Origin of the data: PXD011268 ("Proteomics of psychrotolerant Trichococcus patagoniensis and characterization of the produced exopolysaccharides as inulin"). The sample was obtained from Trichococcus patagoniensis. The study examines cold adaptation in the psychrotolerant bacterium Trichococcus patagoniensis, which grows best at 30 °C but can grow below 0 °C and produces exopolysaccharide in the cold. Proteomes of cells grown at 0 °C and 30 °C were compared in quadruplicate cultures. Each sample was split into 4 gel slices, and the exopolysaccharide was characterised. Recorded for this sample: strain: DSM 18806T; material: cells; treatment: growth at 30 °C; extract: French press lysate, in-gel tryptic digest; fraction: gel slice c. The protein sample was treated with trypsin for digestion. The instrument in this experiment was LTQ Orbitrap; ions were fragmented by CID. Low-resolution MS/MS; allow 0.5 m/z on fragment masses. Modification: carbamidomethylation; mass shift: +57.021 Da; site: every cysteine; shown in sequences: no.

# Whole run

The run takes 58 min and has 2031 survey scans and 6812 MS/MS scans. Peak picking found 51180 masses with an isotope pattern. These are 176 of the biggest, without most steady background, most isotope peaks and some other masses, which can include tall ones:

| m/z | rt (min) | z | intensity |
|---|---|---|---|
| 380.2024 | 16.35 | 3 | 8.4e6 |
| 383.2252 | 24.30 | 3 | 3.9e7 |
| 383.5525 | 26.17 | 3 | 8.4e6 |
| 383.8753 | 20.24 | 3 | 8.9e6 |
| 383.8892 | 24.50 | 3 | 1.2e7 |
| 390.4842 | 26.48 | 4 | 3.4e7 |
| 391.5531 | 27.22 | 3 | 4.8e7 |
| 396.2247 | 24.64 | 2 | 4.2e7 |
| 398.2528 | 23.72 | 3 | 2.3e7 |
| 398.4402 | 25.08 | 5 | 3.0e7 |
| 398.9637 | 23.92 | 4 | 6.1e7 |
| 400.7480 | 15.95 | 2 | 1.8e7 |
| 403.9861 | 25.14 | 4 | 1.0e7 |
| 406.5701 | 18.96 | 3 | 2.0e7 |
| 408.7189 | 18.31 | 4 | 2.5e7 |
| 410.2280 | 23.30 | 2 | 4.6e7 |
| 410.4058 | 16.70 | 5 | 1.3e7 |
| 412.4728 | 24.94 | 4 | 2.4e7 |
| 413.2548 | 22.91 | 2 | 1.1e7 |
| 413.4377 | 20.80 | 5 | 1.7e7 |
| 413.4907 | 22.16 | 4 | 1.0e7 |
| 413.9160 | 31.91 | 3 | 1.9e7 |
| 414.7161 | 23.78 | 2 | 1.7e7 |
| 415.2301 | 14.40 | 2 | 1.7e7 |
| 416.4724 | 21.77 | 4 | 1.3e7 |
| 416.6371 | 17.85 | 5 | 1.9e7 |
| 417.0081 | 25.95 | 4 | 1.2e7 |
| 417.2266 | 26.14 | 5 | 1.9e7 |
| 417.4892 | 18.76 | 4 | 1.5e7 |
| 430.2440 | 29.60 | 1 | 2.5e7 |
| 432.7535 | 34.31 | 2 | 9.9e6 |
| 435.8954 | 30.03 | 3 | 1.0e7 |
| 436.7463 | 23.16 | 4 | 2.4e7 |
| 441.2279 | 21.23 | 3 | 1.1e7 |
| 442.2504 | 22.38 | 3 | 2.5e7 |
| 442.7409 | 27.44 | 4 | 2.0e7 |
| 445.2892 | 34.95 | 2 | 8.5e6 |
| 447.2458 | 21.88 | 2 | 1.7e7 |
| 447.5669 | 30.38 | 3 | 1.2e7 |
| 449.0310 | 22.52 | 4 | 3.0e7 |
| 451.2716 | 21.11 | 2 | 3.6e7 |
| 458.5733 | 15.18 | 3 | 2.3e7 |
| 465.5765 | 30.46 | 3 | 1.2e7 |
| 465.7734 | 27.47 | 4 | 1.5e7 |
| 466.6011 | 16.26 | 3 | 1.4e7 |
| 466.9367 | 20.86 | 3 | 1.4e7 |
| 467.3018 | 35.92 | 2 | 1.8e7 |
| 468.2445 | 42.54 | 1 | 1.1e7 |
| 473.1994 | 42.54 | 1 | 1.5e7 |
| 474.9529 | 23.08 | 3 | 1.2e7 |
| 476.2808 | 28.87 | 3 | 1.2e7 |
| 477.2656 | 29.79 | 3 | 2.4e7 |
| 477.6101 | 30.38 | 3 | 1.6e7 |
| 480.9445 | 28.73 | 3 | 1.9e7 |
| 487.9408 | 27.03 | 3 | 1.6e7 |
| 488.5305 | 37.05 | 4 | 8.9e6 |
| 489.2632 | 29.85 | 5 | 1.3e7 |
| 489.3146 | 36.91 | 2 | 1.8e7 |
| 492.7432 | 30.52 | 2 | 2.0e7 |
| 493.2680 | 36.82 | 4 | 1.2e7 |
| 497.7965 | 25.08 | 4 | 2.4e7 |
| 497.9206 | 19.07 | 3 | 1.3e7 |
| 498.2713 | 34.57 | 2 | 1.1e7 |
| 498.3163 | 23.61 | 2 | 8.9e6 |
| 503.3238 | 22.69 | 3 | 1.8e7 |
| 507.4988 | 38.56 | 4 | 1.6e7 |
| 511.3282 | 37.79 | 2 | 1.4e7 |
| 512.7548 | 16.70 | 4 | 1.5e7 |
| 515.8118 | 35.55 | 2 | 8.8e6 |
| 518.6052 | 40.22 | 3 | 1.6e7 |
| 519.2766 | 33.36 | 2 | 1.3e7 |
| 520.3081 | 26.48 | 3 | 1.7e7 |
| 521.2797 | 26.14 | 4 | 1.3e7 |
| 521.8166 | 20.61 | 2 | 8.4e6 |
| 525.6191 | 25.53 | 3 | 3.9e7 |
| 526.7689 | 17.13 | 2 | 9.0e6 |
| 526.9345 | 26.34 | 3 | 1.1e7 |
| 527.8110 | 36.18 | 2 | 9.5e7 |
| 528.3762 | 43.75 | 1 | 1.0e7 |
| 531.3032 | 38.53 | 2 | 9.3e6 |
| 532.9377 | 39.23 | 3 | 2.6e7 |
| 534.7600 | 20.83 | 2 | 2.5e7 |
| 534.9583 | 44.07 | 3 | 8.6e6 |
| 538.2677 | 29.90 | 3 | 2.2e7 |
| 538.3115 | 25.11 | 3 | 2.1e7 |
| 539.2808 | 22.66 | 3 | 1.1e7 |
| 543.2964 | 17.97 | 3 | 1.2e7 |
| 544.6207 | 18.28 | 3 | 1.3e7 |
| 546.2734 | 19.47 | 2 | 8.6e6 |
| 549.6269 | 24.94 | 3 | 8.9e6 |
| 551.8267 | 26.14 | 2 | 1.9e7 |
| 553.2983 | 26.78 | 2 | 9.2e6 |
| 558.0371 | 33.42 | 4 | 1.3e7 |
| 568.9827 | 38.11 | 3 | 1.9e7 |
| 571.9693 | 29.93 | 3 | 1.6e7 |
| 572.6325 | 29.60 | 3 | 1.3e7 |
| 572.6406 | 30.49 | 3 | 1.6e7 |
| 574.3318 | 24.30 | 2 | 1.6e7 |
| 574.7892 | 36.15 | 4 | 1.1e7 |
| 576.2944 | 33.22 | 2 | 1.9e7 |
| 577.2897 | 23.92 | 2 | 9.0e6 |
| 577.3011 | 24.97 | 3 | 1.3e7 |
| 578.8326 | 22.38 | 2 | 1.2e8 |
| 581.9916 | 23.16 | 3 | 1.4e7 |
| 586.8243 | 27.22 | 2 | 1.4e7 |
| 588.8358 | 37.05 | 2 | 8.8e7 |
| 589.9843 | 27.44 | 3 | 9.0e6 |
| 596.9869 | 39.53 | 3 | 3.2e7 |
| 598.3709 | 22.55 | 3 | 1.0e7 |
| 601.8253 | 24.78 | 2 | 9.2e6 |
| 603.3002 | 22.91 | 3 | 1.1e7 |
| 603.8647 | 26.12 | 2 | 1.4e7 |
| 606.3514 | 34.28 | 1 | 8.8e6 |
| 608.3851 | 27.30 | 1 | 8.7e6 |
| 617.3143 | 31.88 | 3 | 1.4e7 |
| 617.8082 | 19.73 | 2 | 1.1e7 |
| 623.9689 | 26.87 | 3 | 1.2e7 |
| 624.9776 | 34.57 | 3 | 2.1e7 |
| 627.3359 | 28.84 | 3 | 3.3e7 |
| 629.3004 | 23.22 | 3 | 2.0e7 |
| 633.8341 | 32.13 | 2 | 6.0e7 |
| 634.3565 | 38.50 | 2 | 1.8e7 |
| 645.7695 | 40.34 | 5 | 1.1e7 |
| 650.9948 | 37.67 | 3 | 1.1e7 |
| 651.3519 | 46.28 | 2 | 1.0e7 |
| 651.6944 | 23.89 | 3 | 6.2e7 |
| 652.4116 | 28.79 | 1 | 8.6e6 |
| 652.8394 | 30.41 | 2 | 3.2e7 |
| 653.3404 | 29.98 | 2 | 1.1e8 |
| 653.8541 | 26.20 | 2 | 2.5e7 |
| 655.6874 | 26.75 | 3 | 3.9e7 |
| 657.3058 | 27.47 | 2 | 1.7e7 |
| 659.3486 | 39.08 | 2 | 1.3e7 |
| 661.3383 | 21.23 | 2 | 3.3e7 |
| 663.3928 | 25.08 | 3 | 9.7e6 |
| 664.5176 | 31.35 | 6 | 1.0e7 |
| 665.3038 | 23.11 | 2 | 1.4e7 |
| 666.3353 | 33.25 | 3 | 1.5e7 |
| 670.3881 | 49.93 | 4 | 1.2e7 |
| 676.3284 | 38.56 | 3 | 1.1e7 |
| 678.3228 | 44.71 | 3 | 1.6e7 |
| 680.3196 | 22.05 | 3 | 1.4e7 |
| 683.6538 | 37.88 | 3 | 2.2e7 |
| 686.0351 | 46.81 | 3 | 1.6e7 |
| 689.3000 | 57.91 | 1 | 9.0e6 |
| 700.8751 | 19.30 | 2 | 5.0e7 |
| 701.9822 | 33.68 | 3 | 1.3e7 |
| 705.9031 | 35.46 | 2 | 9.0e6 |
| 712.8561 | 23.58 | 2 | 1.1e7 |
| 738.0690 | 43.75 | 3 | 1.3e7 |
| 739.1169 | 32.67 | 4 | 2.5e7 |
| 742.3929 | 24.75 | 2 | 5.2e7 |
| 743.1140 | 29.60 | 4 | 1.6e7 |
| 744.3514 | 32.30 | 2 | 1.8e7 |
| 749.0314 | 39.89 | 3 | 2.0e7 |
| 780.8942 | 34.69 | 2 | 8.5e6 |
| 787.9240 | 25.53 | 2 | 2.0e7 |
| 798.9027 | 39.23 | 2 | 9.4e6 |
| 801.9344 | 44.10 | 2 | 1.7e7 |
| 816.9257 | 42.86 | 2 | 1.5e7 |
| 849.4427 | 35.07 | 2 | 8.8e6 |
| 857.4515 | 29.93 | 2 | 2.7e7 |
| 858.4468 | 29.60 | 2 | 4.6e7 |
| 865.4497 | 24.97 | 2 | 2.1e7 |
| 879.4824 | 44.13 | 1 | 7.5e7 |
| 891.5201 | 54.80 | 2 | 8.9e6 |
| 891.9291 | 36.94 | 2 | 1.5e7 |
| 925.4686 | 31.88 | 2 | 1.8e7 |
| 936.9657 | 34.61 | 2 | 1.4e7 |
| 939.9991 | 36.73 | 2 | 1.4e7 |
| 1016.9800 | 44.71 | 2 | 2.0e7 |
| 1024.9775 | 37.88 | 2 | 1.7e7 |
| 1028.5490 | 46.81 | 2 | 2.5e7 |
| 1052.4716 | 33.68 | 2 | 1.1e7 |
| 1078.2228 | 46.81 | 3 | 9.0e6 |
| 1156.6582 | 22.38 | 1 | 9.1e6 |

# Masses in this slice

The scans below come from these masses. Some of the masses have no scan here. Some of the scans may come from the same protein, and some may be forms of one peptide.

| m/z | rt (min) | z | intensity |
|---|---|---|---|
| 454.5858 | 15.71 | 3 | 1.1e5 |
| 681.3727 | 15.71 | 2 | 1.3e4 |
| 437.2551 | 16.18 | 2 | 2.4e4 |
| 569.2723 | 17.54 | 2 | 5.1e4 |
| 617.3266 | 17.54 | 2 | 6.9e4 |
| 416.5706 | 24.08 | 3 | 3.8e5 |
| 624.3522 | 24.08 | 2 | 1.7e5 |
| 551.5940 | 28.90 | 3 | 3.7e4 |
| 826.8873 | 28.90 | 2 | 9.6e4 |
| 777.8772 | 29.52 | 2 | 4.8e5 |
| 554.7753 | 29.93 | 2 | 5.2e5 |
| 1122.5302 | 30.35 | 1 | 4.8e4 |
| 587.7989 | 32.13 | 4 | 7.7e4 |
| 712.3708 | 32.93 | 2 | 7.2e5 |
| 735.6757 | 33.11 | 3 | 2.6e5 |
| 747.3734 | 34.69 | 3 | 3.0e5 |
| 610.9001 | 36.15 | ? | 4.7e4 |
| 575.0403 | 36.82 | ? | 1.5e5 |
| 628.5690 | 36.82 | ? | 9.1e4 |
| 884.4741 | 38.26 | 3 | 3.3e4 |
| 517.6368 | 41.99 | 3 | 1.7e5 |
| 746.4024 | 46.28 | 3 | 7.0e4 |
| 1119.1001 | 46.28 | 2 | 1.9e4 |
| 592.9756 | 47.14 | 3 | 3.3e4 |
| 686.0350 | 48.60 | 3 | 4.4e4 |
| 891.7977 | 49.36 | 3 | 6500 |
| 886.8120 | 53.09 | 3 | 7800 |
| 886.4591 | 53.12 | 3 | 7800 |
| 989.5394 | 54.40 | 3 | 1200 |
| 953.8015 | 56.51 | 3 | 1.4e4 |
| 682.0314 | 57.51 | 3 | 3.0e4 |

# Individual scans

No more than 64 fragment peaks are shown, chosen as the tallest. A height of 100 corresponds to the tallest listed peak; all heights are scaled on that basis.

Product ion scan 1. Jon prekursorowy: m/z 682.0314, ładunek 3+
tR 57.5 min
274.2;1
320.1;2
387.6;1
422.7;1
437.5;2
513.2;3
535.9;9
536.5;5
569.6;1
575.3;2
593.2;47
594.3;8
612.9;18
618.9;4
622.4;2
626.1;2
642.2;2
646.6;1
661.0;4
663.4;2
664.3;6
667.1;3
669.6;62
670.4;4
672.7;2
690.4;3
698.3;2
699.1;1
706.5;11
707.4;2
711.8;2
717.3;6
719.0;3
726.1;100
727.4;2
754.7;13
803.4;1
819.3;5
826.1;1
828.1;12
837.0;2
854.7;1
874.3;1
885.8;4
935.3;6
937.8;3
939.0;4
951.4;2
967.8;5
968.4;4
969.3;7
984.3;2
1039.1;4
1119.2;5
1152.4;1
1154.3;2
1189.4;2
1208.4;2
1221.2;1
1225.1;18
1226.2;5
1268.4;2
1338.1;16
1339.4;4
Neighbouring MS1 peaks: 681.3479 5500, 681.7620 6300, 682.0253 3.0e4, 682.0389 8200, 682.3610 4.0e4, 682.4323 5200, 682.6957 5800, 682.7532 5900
Peak identities: y4 535.9; y5 593.2; y6 706.5; y11 1189.4; b5 513.2; b9 968.4; b12^2 612.9; b13^2 669.6; b14^2 726.1; b15^2 754.7; b16^2 828.1; b9-NH3 951.4; b14-H2O^2 717.3; y5 isotope 594.3; y6 isotope 707.4
Shortlist:
1. AVENVNDIIADAILGFDVR (near certain)
Protein: Enolase (eno, A0A2T5IN80)

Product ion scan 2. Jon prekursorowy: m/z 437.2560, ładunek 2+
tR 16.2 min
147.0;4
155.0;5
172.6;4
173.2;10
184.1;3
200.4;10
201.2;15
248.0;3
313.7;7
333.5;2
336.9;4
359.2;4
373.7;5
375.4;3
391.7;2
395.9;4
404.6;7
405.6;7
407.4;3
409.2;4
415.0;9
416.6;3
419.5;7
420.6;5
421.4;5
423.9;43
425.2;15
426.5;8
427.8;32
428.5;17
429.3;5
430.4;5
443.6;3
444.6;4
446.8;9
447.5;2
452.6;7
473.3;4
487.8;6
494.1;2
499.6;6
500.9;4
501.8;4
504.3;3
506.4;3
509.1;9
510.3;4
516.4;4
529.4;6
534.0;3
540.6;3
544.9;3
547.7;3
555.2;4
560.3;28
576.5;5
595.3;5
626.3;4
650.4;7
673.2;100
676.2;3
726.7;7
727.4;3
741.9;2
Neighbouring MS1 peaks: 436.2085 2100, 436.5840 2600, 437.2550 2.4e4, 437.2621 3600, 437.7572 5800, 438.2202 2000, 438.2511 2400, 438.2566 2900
Peak identities: y1 147.0; y2 248.0; y4 446.8; y5 560.3; y6 673.2; b2 201.2; b5 555.2; precursor-H2O^2 427.8
Shortlist:
1. AEILQATK (near certain)
Protein: Isoprenyl transferase (C8U37_10911, A0A2T5IKA1)

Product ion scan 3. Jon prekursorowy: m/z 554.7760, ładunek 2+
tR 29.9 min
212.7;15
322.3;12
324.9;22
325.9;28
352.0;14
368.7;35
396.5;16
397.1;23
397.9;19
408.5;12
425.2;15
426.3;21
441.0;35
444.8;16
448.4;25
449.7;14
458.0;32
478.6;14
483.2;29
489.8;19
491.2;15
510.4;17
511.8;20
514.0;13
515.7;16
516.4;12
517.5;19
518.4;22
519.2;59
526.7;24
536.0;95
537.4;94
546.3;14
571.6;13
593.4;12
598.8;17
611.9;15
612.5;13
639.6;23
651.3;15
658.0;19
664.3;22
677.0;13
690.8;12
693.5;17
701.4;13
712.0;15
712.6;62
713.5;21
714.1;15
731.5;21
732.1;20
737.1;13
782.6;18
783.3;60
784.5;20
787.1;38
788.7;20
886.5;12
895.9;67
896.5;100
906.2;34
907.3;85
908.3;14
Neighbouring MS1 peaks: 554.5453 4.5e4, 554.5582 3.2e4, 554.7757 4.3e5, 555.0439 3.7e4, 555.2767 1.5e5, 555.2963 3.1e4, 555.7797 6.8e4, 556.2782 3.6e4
Peak identities: y2 322.3; y6 783.3; y7 896.5; b4 397.1; b7 787.1
Shortlist:
1. VLLADCDFR (very likely)
Protein: non-specific protein-tyrosine kinase (C8U37_102130, A0A2T5IQC1)

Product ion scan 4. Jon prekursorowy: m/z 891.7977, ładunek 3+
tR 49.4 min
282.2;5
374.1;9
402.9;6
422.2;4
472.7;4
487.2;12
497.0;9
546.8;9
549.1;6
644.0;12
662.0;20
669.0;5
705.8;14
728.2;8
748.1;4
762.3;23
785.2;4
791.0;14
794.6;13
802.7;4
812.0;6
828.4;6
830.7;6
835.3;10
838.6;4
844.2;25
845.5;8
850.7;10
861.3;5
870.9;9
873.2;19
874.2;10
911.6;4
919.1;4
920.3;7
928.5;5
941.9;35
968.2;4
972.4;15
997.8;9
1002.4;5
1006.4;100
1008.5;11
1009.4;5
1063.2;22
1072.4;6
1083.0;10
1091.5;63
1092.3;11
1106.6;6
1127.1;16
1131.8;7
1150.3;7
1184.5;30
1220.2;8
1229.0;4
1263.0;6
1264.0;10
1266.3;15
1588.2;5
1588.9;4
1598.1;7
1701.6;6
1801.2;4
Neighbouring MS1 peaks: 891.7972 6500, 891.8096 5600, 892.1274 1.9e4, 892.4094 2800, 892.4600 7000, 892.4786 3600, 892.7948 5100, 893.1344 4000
Peak identities: y8 873.2; y9 972.4; y13^2 705.8; y14^2 762.3; y17^2 941.9; y18^2 1006.4; y19^2 1063.2; y20^2 1091.5; y20^3 728.2; y21^2 1127.1; y22^2 1184.5; y23^2 1266.3; b6 549.1; b7 662.0; b8 791.0; b11 1150.3; b15^2 794.6; b16 1701.6; b24^2 1264.0; b4-H2O 402.9; b7-H2O or y6-NH3 644.0; y20-NH3^2 or y20-H2O^2 1083.0; y8 isotope 874.2
Shortlist:
1. AAYDAGIEVIM(+15.99)IPDLIVPDDEAKAK (near certain)
Protein: HAD superfamily hydrolase (TIGR01509 family)/HAD superfamily hydrolase (TIGR01549 family) (C8U37_101150, A0A2T5IR54)

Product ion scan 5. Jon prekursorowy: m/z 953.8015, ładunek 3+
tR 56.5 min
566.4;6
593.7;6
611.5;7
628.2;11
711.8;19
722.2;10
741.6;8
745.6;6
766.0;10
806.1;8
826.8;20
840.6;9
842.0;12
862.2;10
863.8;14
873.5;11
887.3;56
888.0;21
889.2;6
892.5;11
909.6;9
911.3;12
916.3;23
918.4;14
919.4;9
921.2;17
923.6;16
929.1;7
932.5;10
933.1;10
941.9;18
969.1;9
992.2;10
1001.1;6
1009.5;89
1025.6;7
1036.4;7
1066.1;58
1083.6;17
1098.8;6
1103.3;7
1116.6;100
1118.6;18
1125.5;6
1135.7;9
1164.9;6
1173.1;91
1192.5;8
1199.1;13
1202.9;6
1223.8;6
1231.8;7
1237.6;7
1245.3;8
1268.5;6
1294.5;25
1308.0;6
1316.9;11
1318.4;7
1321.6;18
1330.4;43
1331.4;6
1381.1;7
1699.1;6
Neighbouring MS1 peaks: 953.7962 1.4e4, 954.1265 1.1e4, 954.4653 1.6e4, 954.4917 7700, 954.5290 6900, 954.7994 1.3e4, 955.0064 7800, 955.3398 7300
Peak identities: y13^2 722.2; y18^2 1009.5; y19^2 1066.1; y20^2 1116.6; y21^2 1173.1; y22^2 1237.6; y23^2 1294.5; y24^2 1330.4; y24^3 887.3; b6 628.2; b21^3 741.6; b10-H2O 1025.6
Shortlist:
1. SIANEITLSNEEDGVAHAIEKWAFQS (very likely)
Protein: Cof subfamily protein (Haloacid dehalogenase superfamily)/HAD superfamily hydrolase (TIGR01484 family) (C8U37_102174, A0A2T5IQH3)

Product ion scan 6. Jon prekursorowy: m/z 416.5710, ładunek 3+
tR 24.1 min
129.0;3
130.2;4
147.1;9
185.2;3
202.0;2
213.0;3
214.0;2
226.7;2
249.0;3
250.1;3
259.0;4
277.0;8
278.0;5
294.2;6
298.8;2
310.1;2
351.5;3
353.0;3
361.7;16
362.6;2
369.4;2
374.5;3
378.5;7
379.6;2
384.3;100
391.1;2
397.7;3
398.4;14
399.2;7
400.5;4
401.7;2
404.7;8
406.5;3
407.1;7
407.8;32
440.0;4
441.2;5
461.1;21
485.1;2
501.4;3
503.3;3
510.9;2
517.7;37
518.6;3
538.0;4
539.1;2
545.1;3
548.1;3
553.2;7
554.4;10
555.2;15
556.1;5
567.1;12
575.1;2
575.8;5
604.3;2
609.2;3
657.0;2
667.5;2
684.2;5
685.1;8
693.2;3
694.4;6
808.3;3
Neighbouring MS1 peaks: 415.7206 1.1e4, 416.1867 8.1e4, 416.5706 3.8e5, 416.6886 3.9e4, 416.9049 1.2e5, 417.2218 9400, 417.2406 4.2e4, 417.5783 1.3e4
Peak identities: y1 147.1; y5 609.2; y7 808.3; y7^2 404.7; y8^2 461.1; y9^2 517.7; y10^2 567.1; b8^2 384.3
Shortlist:
1. GGVILAKEEFGK (near certain)
Protein: Serine hydroxymethyltransferase (glyA, A0A2T5IN50)

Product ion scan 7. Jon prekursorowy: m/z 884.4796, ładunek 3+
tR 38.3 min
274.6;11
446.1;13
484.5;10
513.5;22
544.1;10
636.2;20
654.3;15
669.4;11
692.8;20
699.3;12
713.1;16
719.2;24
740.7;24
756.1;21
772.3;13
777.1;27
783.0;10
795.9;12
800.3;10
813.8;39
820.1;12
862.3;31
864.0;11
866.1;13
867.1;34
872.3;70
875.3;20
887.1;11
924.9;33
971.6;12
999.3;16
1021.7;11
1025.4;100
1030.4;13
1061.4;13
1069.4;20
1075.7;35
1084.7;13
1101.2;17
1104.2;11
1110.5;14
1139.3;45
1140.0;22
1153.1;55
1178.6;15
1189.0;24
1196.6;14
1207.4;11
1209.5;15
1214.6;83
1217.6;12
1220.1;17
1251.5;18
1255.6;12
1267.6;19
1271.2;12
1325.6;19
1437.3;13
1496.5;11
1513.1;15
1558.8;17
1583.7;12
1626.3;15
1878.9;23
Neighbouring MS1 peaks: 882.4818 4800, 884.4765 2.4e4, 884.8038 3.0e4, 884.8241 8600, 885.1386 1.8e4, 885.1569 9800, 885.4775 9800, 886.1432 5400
Peak identities: y5 544.1; y7 772.3; y10 1025.4; y10^2 513.5; y11 1139.3; y12 1267.6; y14^2 719.2; y18^2 924.9; b10 1030.4; b12 1214.6; b13^2 636.2; b14^2 692.8; b16^2 813.8; b17^2 862.3; b22^2 1104.2; b23^2 1153.1; b24^2 1189.0; b12-H2O 1196.6
Shortlist:
1. LAETPSGM(+15.99)LNAIGLQNPGVEVVVAQK (very likely)
Protein: Dihydroorotate dehydrogenase (pyrD, A0A2T5IL19)

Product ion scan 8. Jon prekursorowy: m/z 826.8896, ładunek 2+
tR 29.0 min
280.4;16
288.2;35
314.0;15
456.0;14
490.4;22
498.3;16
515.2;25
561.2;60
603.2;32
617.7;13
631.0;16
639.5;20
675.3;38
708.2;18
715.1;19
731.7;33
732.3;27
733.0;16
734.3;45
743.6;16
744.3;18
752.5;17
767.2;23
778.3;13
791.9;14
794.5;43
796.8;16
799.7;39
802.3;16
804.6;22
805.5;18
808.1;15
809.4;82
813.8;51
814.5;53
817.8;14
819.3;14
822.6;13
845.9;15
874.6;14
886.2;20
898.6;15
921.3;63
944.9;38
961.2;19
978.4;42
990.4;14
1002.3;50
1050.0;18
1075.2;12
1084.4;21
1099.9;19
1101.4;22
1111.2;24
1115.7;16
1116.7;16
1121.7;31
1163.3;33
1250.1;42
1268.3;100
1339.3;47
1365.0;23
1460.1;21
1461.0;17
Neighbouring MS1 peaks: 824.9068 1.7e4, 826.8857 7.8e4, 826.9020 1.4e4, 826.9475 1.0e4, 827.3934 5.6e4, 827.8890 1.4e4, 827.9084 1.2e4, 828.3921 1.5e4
Peak identities: y2 288.2; y4 490.4; y5 561.2; y6 675.3; y8 921.3; y10 1121.7; y11 1268.3; y12 1339.3; y13^2 734.3; b3 314.0; b6 603.2; b7 732.3; b9 978.4; b11 1163.3; b5-NH3 515.2; b7-NH3 715.1; b9-NH3 961.2; b10-NH3 1075.2; precursor-H2O^2 817.8
Shortlist:
1. NAQAM(+15.99)AEVFNASDLR (near certain)
Protein: Serine hydroxymethyltransferase (glyA, A0A2T5IN50)

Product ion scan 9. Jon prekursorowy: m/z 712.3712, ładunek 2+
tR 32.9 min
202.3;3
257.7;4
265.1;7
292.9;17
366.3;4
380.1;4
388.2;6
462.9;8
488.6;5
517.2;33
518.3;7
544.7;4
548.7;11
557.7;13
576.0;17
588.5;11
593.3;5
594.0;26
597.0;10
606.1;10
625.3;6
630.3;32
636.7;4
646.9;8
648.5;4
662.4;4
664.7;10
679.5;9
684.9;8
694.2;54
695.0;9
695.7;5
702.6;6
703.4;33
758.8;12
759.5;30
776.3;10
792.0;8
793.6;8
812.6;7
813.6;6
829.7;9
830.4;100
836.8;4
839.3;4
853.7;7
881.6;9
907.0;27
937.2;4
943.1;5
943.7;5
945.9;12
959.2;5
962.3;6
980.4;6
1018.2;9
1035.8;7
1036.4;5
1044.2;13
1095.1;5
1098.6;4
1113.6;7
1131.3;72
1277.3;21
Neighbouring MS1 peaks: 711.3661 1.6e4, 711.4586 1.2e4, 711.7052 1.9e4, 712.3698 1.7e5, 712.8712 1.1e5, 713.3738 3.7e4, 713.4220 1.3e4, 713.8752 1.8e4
Peak identities: y3 388.2; y4 517.2; y5 630.3; y6 759.5; y7 830.4; y9 1044.2; y10 1131.3; b2 292.9; b5 594.0; b8 907.0; b9 1036.4; b11 1277.3; b4-H2O 462.9; b5-H2O 576.0; b6-H2O 646.9; b7-H2O 776.3; b9-H2O 1018.2; a2 265.1; precursor-H2O^2 703.4; y4 isotope 518.3
Shortlist:
1. YESTLAELELQK (near certain)
Protein: YceG-like family protein (C8U37_10712, A0A2T5ILE5)

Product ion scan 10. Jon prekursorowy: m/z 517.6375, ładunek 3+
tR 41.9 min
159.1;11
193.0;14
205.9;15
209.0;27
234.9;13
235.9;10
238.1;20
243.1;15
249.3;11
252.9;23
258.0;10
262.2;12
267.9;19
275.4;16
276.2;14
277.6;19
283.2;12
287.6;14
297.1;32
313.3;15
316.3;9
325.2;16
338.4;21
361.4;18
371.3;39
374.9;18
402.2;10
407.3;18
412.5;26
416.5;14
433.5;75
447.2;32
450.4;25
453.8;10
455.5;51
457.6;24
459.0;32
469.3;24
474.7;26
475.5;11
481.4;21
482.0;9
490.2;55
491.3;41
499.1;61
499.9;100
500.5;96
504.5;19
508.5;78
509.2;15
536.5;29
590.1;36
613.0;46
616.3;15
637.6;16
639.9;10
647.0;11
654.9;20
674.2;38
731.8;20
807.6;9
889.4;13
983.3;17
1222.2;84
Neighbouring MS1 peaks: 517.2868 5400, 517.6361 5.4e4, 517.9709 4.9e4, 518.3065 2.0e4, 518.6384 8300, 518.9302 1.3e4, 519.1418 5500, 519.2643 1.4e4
Peak identities: no ion series assigned
Shortlist: unassigned

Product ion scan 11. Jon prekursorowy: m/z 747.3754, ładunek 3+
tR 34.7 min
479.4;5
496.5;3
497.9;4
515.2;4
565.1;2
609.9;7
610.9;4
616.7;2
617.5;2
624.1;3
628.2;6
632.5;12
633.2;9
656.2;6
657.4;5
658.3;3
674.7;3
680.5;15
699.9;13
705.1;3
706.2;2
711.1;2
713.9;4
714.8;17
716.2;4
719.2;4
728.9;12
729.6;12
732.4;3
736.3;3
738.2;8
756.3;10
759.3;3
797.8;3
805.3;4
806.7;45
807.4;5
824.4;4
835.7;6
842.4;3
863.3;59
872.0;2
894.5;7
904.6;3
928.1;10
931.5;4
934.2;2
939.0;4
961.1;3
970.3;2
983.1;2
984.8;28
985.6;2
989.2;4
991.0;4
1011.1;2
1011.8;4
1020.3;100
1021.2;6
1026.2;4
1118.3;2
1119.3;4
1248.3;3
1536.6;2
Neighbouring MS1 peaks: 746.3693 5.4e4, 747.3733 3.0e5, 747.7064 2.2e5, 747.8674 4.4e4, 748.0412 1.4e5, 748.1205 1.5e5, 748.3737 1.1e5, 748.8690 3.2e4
Against scan 5, this peptide measures about 619.28 Da lighter. The peaks in common include scan 5's b6. Shifted by that mass, divided by the ion's charge: scan 5's y19^2 to 756.3 (y14^2 here), y20^2 to 806.7 (y15^2 here), y21^2 to 863.3 (y16^2 here), y22^2 to 928.1 (y17^2 here), y23^2 to 984.8 (y18^2 here).
Peak identities: y12^2 656.2; y14^2 756.3; y15^2 806.7; y16^2 863.3; y17^2 928.1; y18^2 984.8; y19^2 1020.3; y19^3 680.5; b5 515.2; b6 628.2; b8 842.4; b19^2 983.1; y13^2 or b13-H2O^2 699.9
Shortlist:
1. SIANEITLSNEEDGVAHAIEK (near certain)
Protein: Cof subfamily protein (Haloacid dehalogenase superfamily)/HAD superfamily hydrolase (TIGR01484 family) (C8U37_102174, A0A2T5IQH3)

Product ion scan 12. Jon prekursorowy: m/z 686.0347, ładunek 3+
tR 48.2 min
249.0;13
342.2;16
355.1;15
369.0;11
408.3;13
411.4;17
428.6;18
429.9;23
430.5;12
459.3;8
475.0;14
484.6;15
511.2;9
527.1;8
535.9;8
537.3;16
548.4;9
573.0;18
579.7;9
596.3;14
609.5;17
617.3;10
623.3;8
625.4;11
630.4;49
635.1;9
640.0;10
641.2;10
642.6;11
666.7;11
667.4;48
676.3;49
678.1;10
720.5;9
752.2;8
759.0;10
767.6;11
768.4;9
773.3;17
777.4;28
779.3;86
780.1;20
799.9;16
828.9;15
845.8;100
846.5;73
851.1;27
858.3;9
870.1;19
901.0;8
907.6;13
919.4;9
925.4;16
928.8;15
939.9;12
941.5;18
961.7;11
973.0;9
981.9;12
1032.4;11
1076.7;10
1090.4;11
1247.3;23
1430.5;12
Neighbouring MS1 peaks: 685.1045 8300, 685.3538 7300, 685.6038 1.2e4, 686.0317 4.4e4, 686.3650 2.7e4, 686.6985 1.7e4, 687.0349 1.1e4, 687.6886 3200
Peak identities: no ion series assigned
Shortlist: unknown

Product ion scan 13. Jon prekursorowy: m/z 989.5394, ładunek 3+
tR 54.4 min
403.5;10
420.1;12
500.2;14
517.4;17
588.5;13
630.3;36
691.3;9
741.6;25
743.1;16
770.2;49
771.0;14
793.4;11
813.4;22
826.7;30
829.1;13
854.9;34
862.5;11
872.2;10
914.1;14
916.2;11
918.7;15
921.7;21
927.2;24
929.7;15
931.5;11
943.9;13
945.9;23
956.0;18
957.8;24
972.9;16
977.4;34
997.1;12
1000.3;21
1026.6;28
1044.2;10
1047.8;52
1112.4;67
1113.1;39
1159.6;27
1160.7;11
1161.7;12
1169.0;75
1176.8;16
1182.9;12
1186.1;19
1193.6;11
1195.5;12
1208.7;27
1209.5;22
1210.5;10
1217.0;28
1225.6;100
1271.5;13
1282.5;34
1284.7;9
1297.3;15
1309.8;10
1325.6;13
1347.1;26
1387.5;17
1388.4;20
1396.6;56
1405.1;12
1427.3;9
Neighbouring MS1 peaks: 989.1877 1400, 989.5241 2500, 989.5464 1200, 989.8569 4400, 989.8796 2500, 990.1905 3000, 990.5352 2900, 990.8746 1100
Peak identities: y4 517.4; y5 630.3; y13^2 743.1; y16^2 921.7; y24^2 1427.3; b13^2 770.2; b18^2 1047.8; b19^2 1112.4; b20^2 1169.0; b21^2 1225.6; b22^2 1282.5; b23^2 1347.1; b24^2 1396.6; y4-NH3 500.2; b16-H2O^2 918.7
Shortlist:
1. LIEQLPQRM(+15.99)DELGINSLQELINEVR (very likely)
Protein: Dihydroorotate dehydrogenase (pyrD, A0A2T5IL19)

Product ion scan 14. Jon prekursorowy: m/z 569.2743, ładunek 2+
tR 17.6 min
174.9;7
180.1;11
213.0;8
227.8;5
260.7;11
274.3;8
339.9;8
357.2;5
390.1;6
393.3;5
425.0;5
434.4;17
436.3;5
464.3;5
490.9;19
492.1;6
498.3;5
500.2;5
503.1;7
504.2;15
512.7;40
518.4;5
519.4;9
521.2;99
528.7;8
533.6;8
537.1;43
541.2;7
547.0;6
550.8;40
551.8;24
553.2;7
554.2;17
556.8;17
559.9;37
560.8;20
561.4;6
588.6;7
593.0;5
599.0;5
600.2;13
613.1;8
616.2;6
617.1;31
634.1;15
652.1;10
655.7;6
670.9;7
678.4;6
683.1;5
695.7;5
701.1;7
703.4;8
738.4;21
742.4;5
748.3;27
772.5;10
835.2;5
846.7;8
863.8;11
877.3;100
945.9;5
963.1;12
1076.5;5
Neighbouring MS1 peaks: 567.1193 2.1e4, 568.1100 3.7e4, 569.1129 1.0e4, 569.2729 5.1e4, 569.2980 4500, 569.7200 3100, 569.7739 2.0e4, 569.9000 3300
Peak identities: y1 174.9; y2 274.3; y3 434.4; y4 521.2; y5 634.1; y6 748.3; y7 877.3; y8^2 512.7; b3 390.1; b5 617.1; b8 963.1; y4-H2O 503.1; y5-H2O 616.2; b5-NH3 600.2; b4 or y4-NH3 504.2; precursor-H2O^2 559.9
Shortlist:
1. IM(+15.99)ENISCVR (near certain)
Protein: Methylenetetrahydrofolate reductase (C8U37_12423, A0A2T5IBA6)

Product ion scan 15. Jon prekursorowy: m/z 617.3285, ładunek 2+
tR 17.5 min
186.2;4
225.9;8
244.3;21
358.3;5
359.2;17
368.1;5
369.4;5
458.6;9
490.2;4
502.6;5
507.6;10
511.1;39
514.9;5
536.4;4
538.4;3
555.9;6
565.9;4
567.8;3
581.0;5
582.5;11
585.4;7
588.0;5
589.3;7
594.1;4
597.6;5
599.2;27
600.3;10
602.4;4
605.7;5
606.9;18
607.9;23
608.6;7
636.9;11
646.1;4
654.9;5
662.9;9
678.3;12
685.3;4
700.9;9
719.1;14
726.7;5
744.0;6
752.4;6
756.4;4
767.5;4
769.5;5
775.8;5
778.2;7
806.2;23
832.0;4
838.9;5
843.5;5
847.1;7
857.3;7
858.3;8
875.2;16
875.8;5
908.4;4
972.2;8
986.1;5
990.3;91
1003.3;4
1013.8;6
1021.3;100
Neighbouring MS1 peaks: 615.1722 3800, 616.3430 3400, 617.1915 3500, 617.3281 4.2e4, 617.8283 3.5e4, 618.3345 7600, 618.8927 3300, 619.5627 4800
Peak identities: y2 244.3; y3 359.2; y6 678.3; y7 806.2; y9 1021.3; y9^2 511.1; b6 719.1; b8 875.2; b9 990.3; y2-H2O 225.9; y8-H2O^2 458.6; y9-H2O 1003.3; b8-H2O 857.3; b8-NH3 858.3; b9-H2O 972.2; precursor-H2O^2 607.9
Shortlist:
1. VISQQYGVDPK (near certain)
Protein: L-lactate dehydrogenase (C8U37_104131, A0A2T5INU9)

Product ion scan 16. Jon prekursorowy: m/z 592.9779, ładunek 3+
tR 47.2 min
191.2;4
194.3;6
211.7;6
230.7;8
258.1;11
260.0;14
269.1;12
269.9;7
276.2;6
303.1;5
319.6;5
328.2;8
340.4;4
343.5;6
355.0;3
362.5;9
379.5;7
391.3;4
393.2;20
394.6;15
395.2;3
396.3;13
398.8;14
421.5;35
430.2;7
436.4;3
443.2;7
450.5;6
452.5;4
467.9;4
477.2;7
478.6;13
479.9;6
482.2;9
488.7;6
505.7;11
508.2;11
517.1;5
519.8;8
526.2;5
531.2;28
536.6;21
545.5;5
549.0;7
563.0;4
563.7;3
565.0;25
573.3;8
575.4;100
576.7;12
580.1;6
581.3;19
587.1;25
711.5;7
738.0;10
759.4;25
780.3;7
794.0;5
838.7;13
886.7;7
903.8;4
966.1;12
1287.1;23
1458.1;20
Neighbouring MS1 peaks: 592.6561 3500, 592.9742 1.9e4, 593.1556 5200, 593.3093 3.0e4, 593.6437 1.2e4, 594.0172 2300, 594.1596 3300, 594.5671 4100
Peak identities: no ion series assigned
Shortlist: no reliable match

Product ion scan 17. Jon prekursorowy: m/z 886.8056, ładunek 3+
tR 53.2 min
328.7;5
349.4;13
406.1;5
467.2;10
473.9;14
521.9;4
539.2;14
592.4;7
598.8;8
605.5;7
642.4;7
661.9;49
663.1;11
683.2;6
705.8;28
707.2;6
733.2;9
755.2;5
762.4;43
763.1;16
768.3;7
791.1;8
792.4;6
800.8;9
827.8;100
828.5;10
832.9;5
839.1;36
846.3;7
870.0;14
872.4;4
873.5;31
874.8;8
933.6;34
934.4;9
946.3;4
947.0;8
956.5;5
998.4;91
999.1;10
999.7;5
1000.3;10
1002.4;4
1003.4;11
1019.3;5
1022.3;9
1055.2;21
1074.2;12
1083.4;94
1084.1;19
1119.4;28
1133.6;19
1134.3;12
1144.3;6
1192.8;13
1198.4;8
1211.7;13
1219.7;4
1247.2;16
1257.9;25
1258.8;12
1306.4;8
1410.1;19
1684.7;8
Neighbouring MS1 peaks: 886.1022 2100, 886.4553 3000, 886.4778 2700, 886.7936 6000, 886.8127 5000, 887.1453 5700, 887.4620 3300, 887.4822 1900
Peak identities: y8 873.5; y11 1198.4; y13^2 705.8; y14^2 762.4; y15^2 827.8; y17^2 933.6; y18^2 998.4; y19^2 1055.2; y20^2 1083.4; y21^2 1119.4; y23^2 1257.9; y23^3 839.1; b7 661.9; b8 791.1; b10 1003.4; b11 1134.3; b19^2 999.1; b5-H2O 473.9; a8 763.1; b7 isotope 663.1
Shortlist:
1. AAYDAGIEVIMIPDLIVPDDEAKAK as its M+1 isotope (very likely)
Protein: HAD superfamily hydrolase (TIGR01509 family)/HAD superfamily hydrolase (TIGR01549 family) (C8U37_101150, A0A2T5IR54)

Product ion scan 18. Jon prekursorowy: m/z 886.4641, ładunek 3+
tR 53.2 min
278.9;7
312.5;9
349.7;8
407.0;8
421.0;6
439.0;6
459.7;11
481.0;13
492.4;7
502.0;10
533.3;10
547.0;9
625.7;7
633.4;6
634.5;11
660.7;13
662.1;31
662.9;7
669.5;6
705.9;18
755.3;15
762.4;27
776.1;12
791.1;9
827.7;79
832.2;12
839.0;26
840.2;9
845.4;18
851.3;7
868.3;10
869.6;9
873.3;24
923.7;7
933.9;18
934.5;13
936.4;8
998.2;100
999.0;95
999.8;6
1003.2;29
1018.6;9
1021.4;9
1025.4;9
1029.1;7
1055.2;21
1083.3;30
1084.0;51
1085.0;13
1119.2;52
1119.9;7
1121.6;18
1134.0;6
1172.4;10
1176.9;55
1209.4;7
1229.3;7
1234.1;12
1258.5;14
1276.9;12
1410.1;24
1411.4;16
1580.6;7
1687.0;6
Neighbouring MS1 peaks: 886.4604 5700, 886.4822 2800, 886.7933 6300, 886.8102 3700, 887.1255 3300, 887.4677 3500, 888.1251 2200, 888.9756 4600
Relative to scan 4, this peptide measures about 16.00 Da lighter. Shared peaks include that scan's b7, b8, y8, y13^2 and y14^2. Moved by the same mass, divided by the ion's charge: scan 4's y17^2 to 933.9, y18^2 to 998.2, y19^2 to 1055.2, y20^2 to 1084.0, y21^2 to 1119.2.
Peak identities: y7 776.1; y8 873.3; y13^2 705.9; y14^2 762.4; y15^2 827.7; y17^2 933.9; y18^2 998.2; y19^2 1055.2; y20^2 1084.0; y21^2 1119.2; y22^2 1176.9; y23^2 1258.5; y23^3 839.0; b4 421.0; b7 662.1; b8 791.1; b10 1003.2
Shortlist:
1. AAYDAGIEVIMIPDLIVPDDEAKAK (near certain)
Protein: HAD superfamily hydrolase (TIGR01509 family)/HAD superfamily hydrolase (TIGR01549 family) (C8U37_101150, A0A2T5IR54)

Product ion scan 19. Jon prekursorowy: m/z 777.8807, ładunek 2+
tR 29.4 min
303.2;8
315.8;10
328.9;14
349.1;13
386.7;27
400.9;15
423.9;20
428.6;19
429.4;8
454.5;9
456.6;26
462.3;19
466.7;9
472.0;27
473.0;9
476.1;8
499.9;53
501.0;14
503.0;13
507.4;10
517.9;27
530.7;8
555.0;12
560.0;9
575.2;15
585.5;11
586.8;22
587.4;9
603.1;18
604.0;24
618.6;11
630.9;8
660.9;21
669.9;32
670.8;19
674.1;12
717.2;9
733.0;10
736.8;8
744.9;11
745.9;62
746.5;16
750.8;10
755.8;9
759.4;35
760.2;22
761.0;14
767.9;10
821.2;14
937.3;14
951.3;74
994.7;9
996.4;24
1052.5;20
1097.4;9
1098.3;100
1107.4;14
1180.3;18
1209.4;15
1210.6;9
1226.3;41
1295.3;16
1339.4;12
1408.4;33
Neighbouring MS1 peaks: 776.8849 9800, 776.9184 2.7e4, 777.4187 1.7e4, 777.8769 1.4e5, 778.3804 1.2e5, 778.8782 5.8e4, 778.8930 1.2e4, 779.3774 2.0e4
Peak identities: y4 503.0; y6 717.2; y8 951.3; y8^2 476.1; y9 1098.3; y10 1226.3; y11 1339.4; y11^2 669.9; b3 328.9; b5 604.0; b8 937.3; b10 1180.3; b11 1295.3; b12 1408.4; b6-NH3 674.1; b7-NH3 821.2
Shortlist:
1. TNIQFSM(+15.99)VDQDLK (near certain)
Protein: Tyrosine-protein kinase CpsD (C8U37_102132, A0A2T5IQE0)

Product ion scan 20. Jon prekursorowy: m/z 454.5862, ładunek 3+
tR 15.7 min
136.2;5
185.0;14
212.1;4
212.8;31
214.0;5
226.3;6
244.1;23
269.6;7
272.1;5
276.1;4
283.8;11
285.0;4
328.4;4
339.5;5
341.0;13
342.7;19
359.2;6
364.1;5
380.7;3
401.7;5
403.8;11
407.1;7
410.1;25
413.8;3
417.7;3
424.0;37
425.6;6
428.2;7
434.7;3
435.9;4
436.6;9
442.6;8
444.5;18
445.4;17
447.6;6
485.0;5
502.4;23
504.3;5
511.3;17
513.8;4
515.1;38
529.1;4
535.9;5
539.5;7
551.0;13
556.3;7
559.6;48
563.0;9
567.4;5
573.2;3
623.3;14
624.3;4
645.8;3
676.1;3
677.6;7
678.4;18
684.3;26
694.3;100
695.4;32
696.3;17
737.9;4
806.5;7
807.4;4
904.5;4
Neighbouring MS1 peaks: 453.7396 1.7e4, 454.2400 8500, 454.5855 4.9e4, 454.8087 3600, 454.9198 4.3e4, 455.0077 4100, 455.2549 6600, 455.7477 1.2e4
Compared with scan 15, the neutral mass is about 128.09 Da heavier. Recurring here: that scan's y2, y3, y6 and y9^2.
Peak identities: y2 244.1; y3 359.2; y5 515.1; y6 678.4; y7^2 403.8; y9^2 511.3; b4 428.2; b5 556.3; b6 684.3; b6^2 342.7; b7^2 424.0; b8 904.5; b10^2 559.6; b4-H2O 410.1; b3 or y3-H2O 341.0; b9^2 or y9-H2O^2 502.4
Shortlist:
1. KVISQQYGVDPK (near certain)
Protein: L-lactate dehydrogenase (C8U37_104131, A0A2T5INU9)

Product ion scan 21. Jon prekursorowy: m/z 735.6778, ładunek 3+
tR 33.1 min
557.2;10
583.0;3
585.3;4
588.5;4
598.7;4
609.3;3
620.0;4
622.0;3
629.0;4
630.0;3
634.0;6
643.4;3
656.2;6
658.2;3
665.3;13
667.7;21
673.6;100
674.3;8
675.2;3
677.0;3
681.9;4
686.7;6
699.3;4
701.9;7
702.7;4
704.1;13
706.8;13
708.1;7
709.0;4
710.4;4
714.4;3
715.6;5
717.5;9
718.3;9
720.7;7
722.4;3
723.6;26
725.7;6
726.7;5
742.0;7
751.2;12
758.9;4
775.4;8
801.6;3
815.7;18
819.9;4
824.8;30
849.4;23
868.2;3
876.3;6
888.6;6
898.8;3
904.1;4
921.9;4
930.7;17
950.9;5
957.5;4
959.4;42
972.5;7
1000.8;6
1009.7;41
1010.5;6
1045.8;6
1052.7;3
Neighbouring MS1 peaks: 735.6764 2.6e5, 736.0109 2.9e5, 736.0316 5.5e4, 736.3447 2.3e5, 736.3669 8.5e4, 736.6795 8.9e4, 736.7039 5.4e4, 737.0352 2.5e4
Peak identities: y5 557.2; y6 704.1; y8 876.3; y12^2 674.3; y15^2 849.4; y16^2 930.7; y17^2 959.4; y18^2 1009.7; b12^2 665.3; b14^2 751.2; b15^2 824.8; b15-H2O^2 815.7; b13-H2O^2 or y19^3 706.8
Shortlist:
1. SVTGYM(+15.99)M(+15.99)GEHGFTAFPVVSR (near certain)
Protein: L-lactate dehydrogenase (C8U37_104131, A0A2T5INU9)

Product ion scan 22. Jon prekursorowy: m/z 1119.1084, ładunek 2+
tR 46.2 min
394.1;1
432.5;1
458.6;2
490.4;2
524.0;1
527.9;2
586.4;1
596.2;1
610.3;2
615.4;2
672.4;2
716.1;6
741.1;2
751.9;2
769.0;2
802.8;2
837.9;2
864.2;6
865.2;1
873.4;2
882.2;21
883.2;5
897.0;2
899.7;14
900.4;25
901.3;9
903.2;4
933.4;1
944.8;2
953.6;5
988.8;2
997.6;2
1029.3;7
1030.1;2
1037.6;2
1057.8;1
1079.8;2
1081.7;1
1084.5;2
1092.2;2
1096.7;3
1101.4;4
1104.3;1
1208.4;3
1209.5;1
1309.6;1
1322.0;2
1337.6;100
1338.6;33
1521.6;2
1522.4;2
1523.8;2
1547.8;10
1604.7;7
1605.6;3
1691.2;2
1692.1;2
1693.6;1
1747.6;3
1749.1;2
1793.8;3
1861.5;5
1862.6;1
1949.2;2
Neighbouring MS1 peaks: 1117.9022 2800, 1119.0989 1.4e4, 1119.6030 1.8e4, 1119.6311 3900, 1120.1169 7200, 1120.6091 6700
Peak identities: y6 716.1; y9 1029.3; y12 1337.6; y14 1547.8; y15 1604.7; y15^2 802.8; y18^2 953.6; y19^2 988.8; b9 900.4; b10 997.6; b12 1208.4; b17 1747.6; b7-H2O 672.4; b9-H2O 882.2; b9-H2O isotope 883.2; b9 isotope 901.3; y9 isotope 1030.1; b12 isotope 1209.5; y12 isotope 1338.6; y15 isotope 1605.6
Shortlist:
1. LFALTSGPIPPNPSELLNSNR (near certain)
Protein: Tyrosine-protein kinase CpsD (C8U37_102132, A0A2T5IQE0)

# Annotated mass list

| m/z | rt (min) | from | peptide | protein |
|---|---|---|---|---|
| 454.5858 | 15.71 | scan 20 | KVISQQYGVDPK | L-lactate dehydrogenase (A0A2T5INU9) |
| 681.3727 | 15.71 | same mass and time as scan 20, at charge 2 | KVISQQYGVDPK | L-lactate dehydrogenase (A0A2T5INU9) |
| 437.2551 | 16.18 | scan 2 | AEILQATK | Isoprenyl transferase (A0A2T5IKA1) |
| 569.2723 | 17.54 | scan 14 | IM(+15.99)ENISCVR | Methylenetetrahydrofolate reductase (A0A2T5IBA6) |
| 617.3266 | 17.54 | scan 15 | VISQQYGVDPK | L-lactate dehydrogenase (A0A2T5INU9) |
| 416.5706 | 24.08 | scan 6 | GGVILAKEEFGK | glyA |
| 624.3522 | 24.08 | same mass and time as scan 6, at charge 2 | GGVILAKEEFGK | glyA |
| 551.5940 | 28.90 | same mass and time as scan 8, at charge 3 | NAQAM(+15.99)AEVFNASDLR | glyA |
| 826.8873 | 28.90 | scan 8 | NAQAM(+15.99)AEVFNASDLR | glyA |
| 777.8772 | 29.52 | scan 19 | TNIQFSM(+15.99)VDQDLK | Tyrosine-protein kinase CpsD (A0A2T5IQE0) |
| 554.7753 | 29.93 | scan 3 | VLLADCDFR | non-specific protein-tyrosine kinase (A0A2T5IQC1) |
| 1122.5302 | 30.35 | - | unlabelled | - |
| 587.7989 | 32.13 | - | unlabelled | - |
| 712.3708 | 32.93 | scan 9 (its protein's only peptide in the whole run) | YESTLAELELQK | YceG-like family protein (A0A2T5ILE5) (rests on one peptide) |
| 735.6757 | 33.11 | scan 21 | SVTGYM(+15.99)M(+15.99)GEHGFTAFPVVSR | L-lactate dehydrogenase (A0A2T5INU9) |
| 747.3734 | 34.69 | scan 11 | SIANEITLSNEEDGVAHAIEK | Cof subfamily protein (Haloacid dehalogenase superfamily)/HAD superfamily hydrolase (TIGR01484 family) (A0A2T5IQH3) |
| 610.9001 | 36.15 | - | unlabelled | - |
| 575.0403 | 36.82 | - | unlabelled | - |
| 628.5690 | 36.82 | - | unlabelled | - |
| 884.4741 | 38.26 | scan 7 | LAETPSGM(+15.99)LNAIGLQNPGVEVVVAQK | pyrD |
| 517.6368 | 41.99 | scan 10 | unlabelled | - |
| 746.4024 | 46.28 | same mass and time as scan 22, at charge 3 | LFALTSGPIPPNPSELLNSNR | Tyrosine-protein kinase CpsD (A0A2T5IQE0) |
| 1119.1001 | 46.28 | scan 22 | LFALTSGPIPPNPSELLNSNR | Tyrosine-protein kinase CpsD (A0A2T5IQE0) |
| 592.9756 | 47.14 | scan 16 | unlabelled | - |
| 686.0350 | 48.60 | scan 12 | unlabelled | - |
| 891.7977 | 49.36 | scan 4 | AAYDAGIEVIM(+15.99)IPDLIVPDDEAKAK | HAD superfamily hydrolase (TIGR01509 family)/HAD superfamily hydrolase (TIGR01549 family) (A0A2T5IR54) |
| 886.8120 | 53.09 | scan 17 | AAYDAGIEVIMIPDLIVPDDEAKAK as its M+1 isotope | HAD superfamily hydrolase (TIGR01509 family)/HAD superfamily hydrolase (TIGR01549 family) (A0A2T5IR54) |
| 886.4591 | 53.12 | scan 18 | AAYDAGIEVIMIPDLIVPDDEAKAK | HAD superfamily hydrolase (TIGR01509 family)/HAD superfamily hydrolase (TIGR01549 family) (A0A2T5IR54) |
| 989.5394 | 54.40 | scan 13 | LIEQLPQRM(+15.99)DELGINSLQELINEVR | pyrD |
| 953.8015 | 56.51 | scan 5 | SIANEITLSNEEDGVAHAIEKWAFQS | Cof subfamily protein (Haloacid dehalogenase superfamily)/HAD superfamily hydrolase (TIGR01484 family) (A0A2T5IQH3) |
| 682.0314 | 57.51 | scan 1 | AVENVNDIIADAILGFDVR | eno |

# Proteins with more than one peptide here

- Scans 5 and 11: 2 peptides of Cof subfamily protein (Haloacid dehalogenase superfamily)/HAD superfamily hydrolase (TIGR01484 family) (C8U37_102174, A0A2T5IQH3). These scans cover residues 252-277 of its 277 residues.
- Scans 6 and 8: 2 peptides of Serine hydroxymethyltransferase (glyA, A0A2T5IN50). These scans cover residues 227-238 and 282-296 of its 412 residues.
- Scans 7 and 13: 2 peptides of Dihydroorotate dehydrogenase (pyrD, A0A2T5IL19). These scans cover residues 60-85 and 278-302 of its 309 residues.
- Scans 15, 20 and 21: 3 peptides of L-lactate dehydrogenase (C8U37_104131, A0A2T5INU9). These scans cover residues 163-194 of its 327 residues.
- Scans 19 and 22: 2 peptides of Tyrosine-protein kinase CpsD (C8U37_102132, A0A2T5IQE0). These scans cover residues 41-53 and 131-151 of its 252 residues.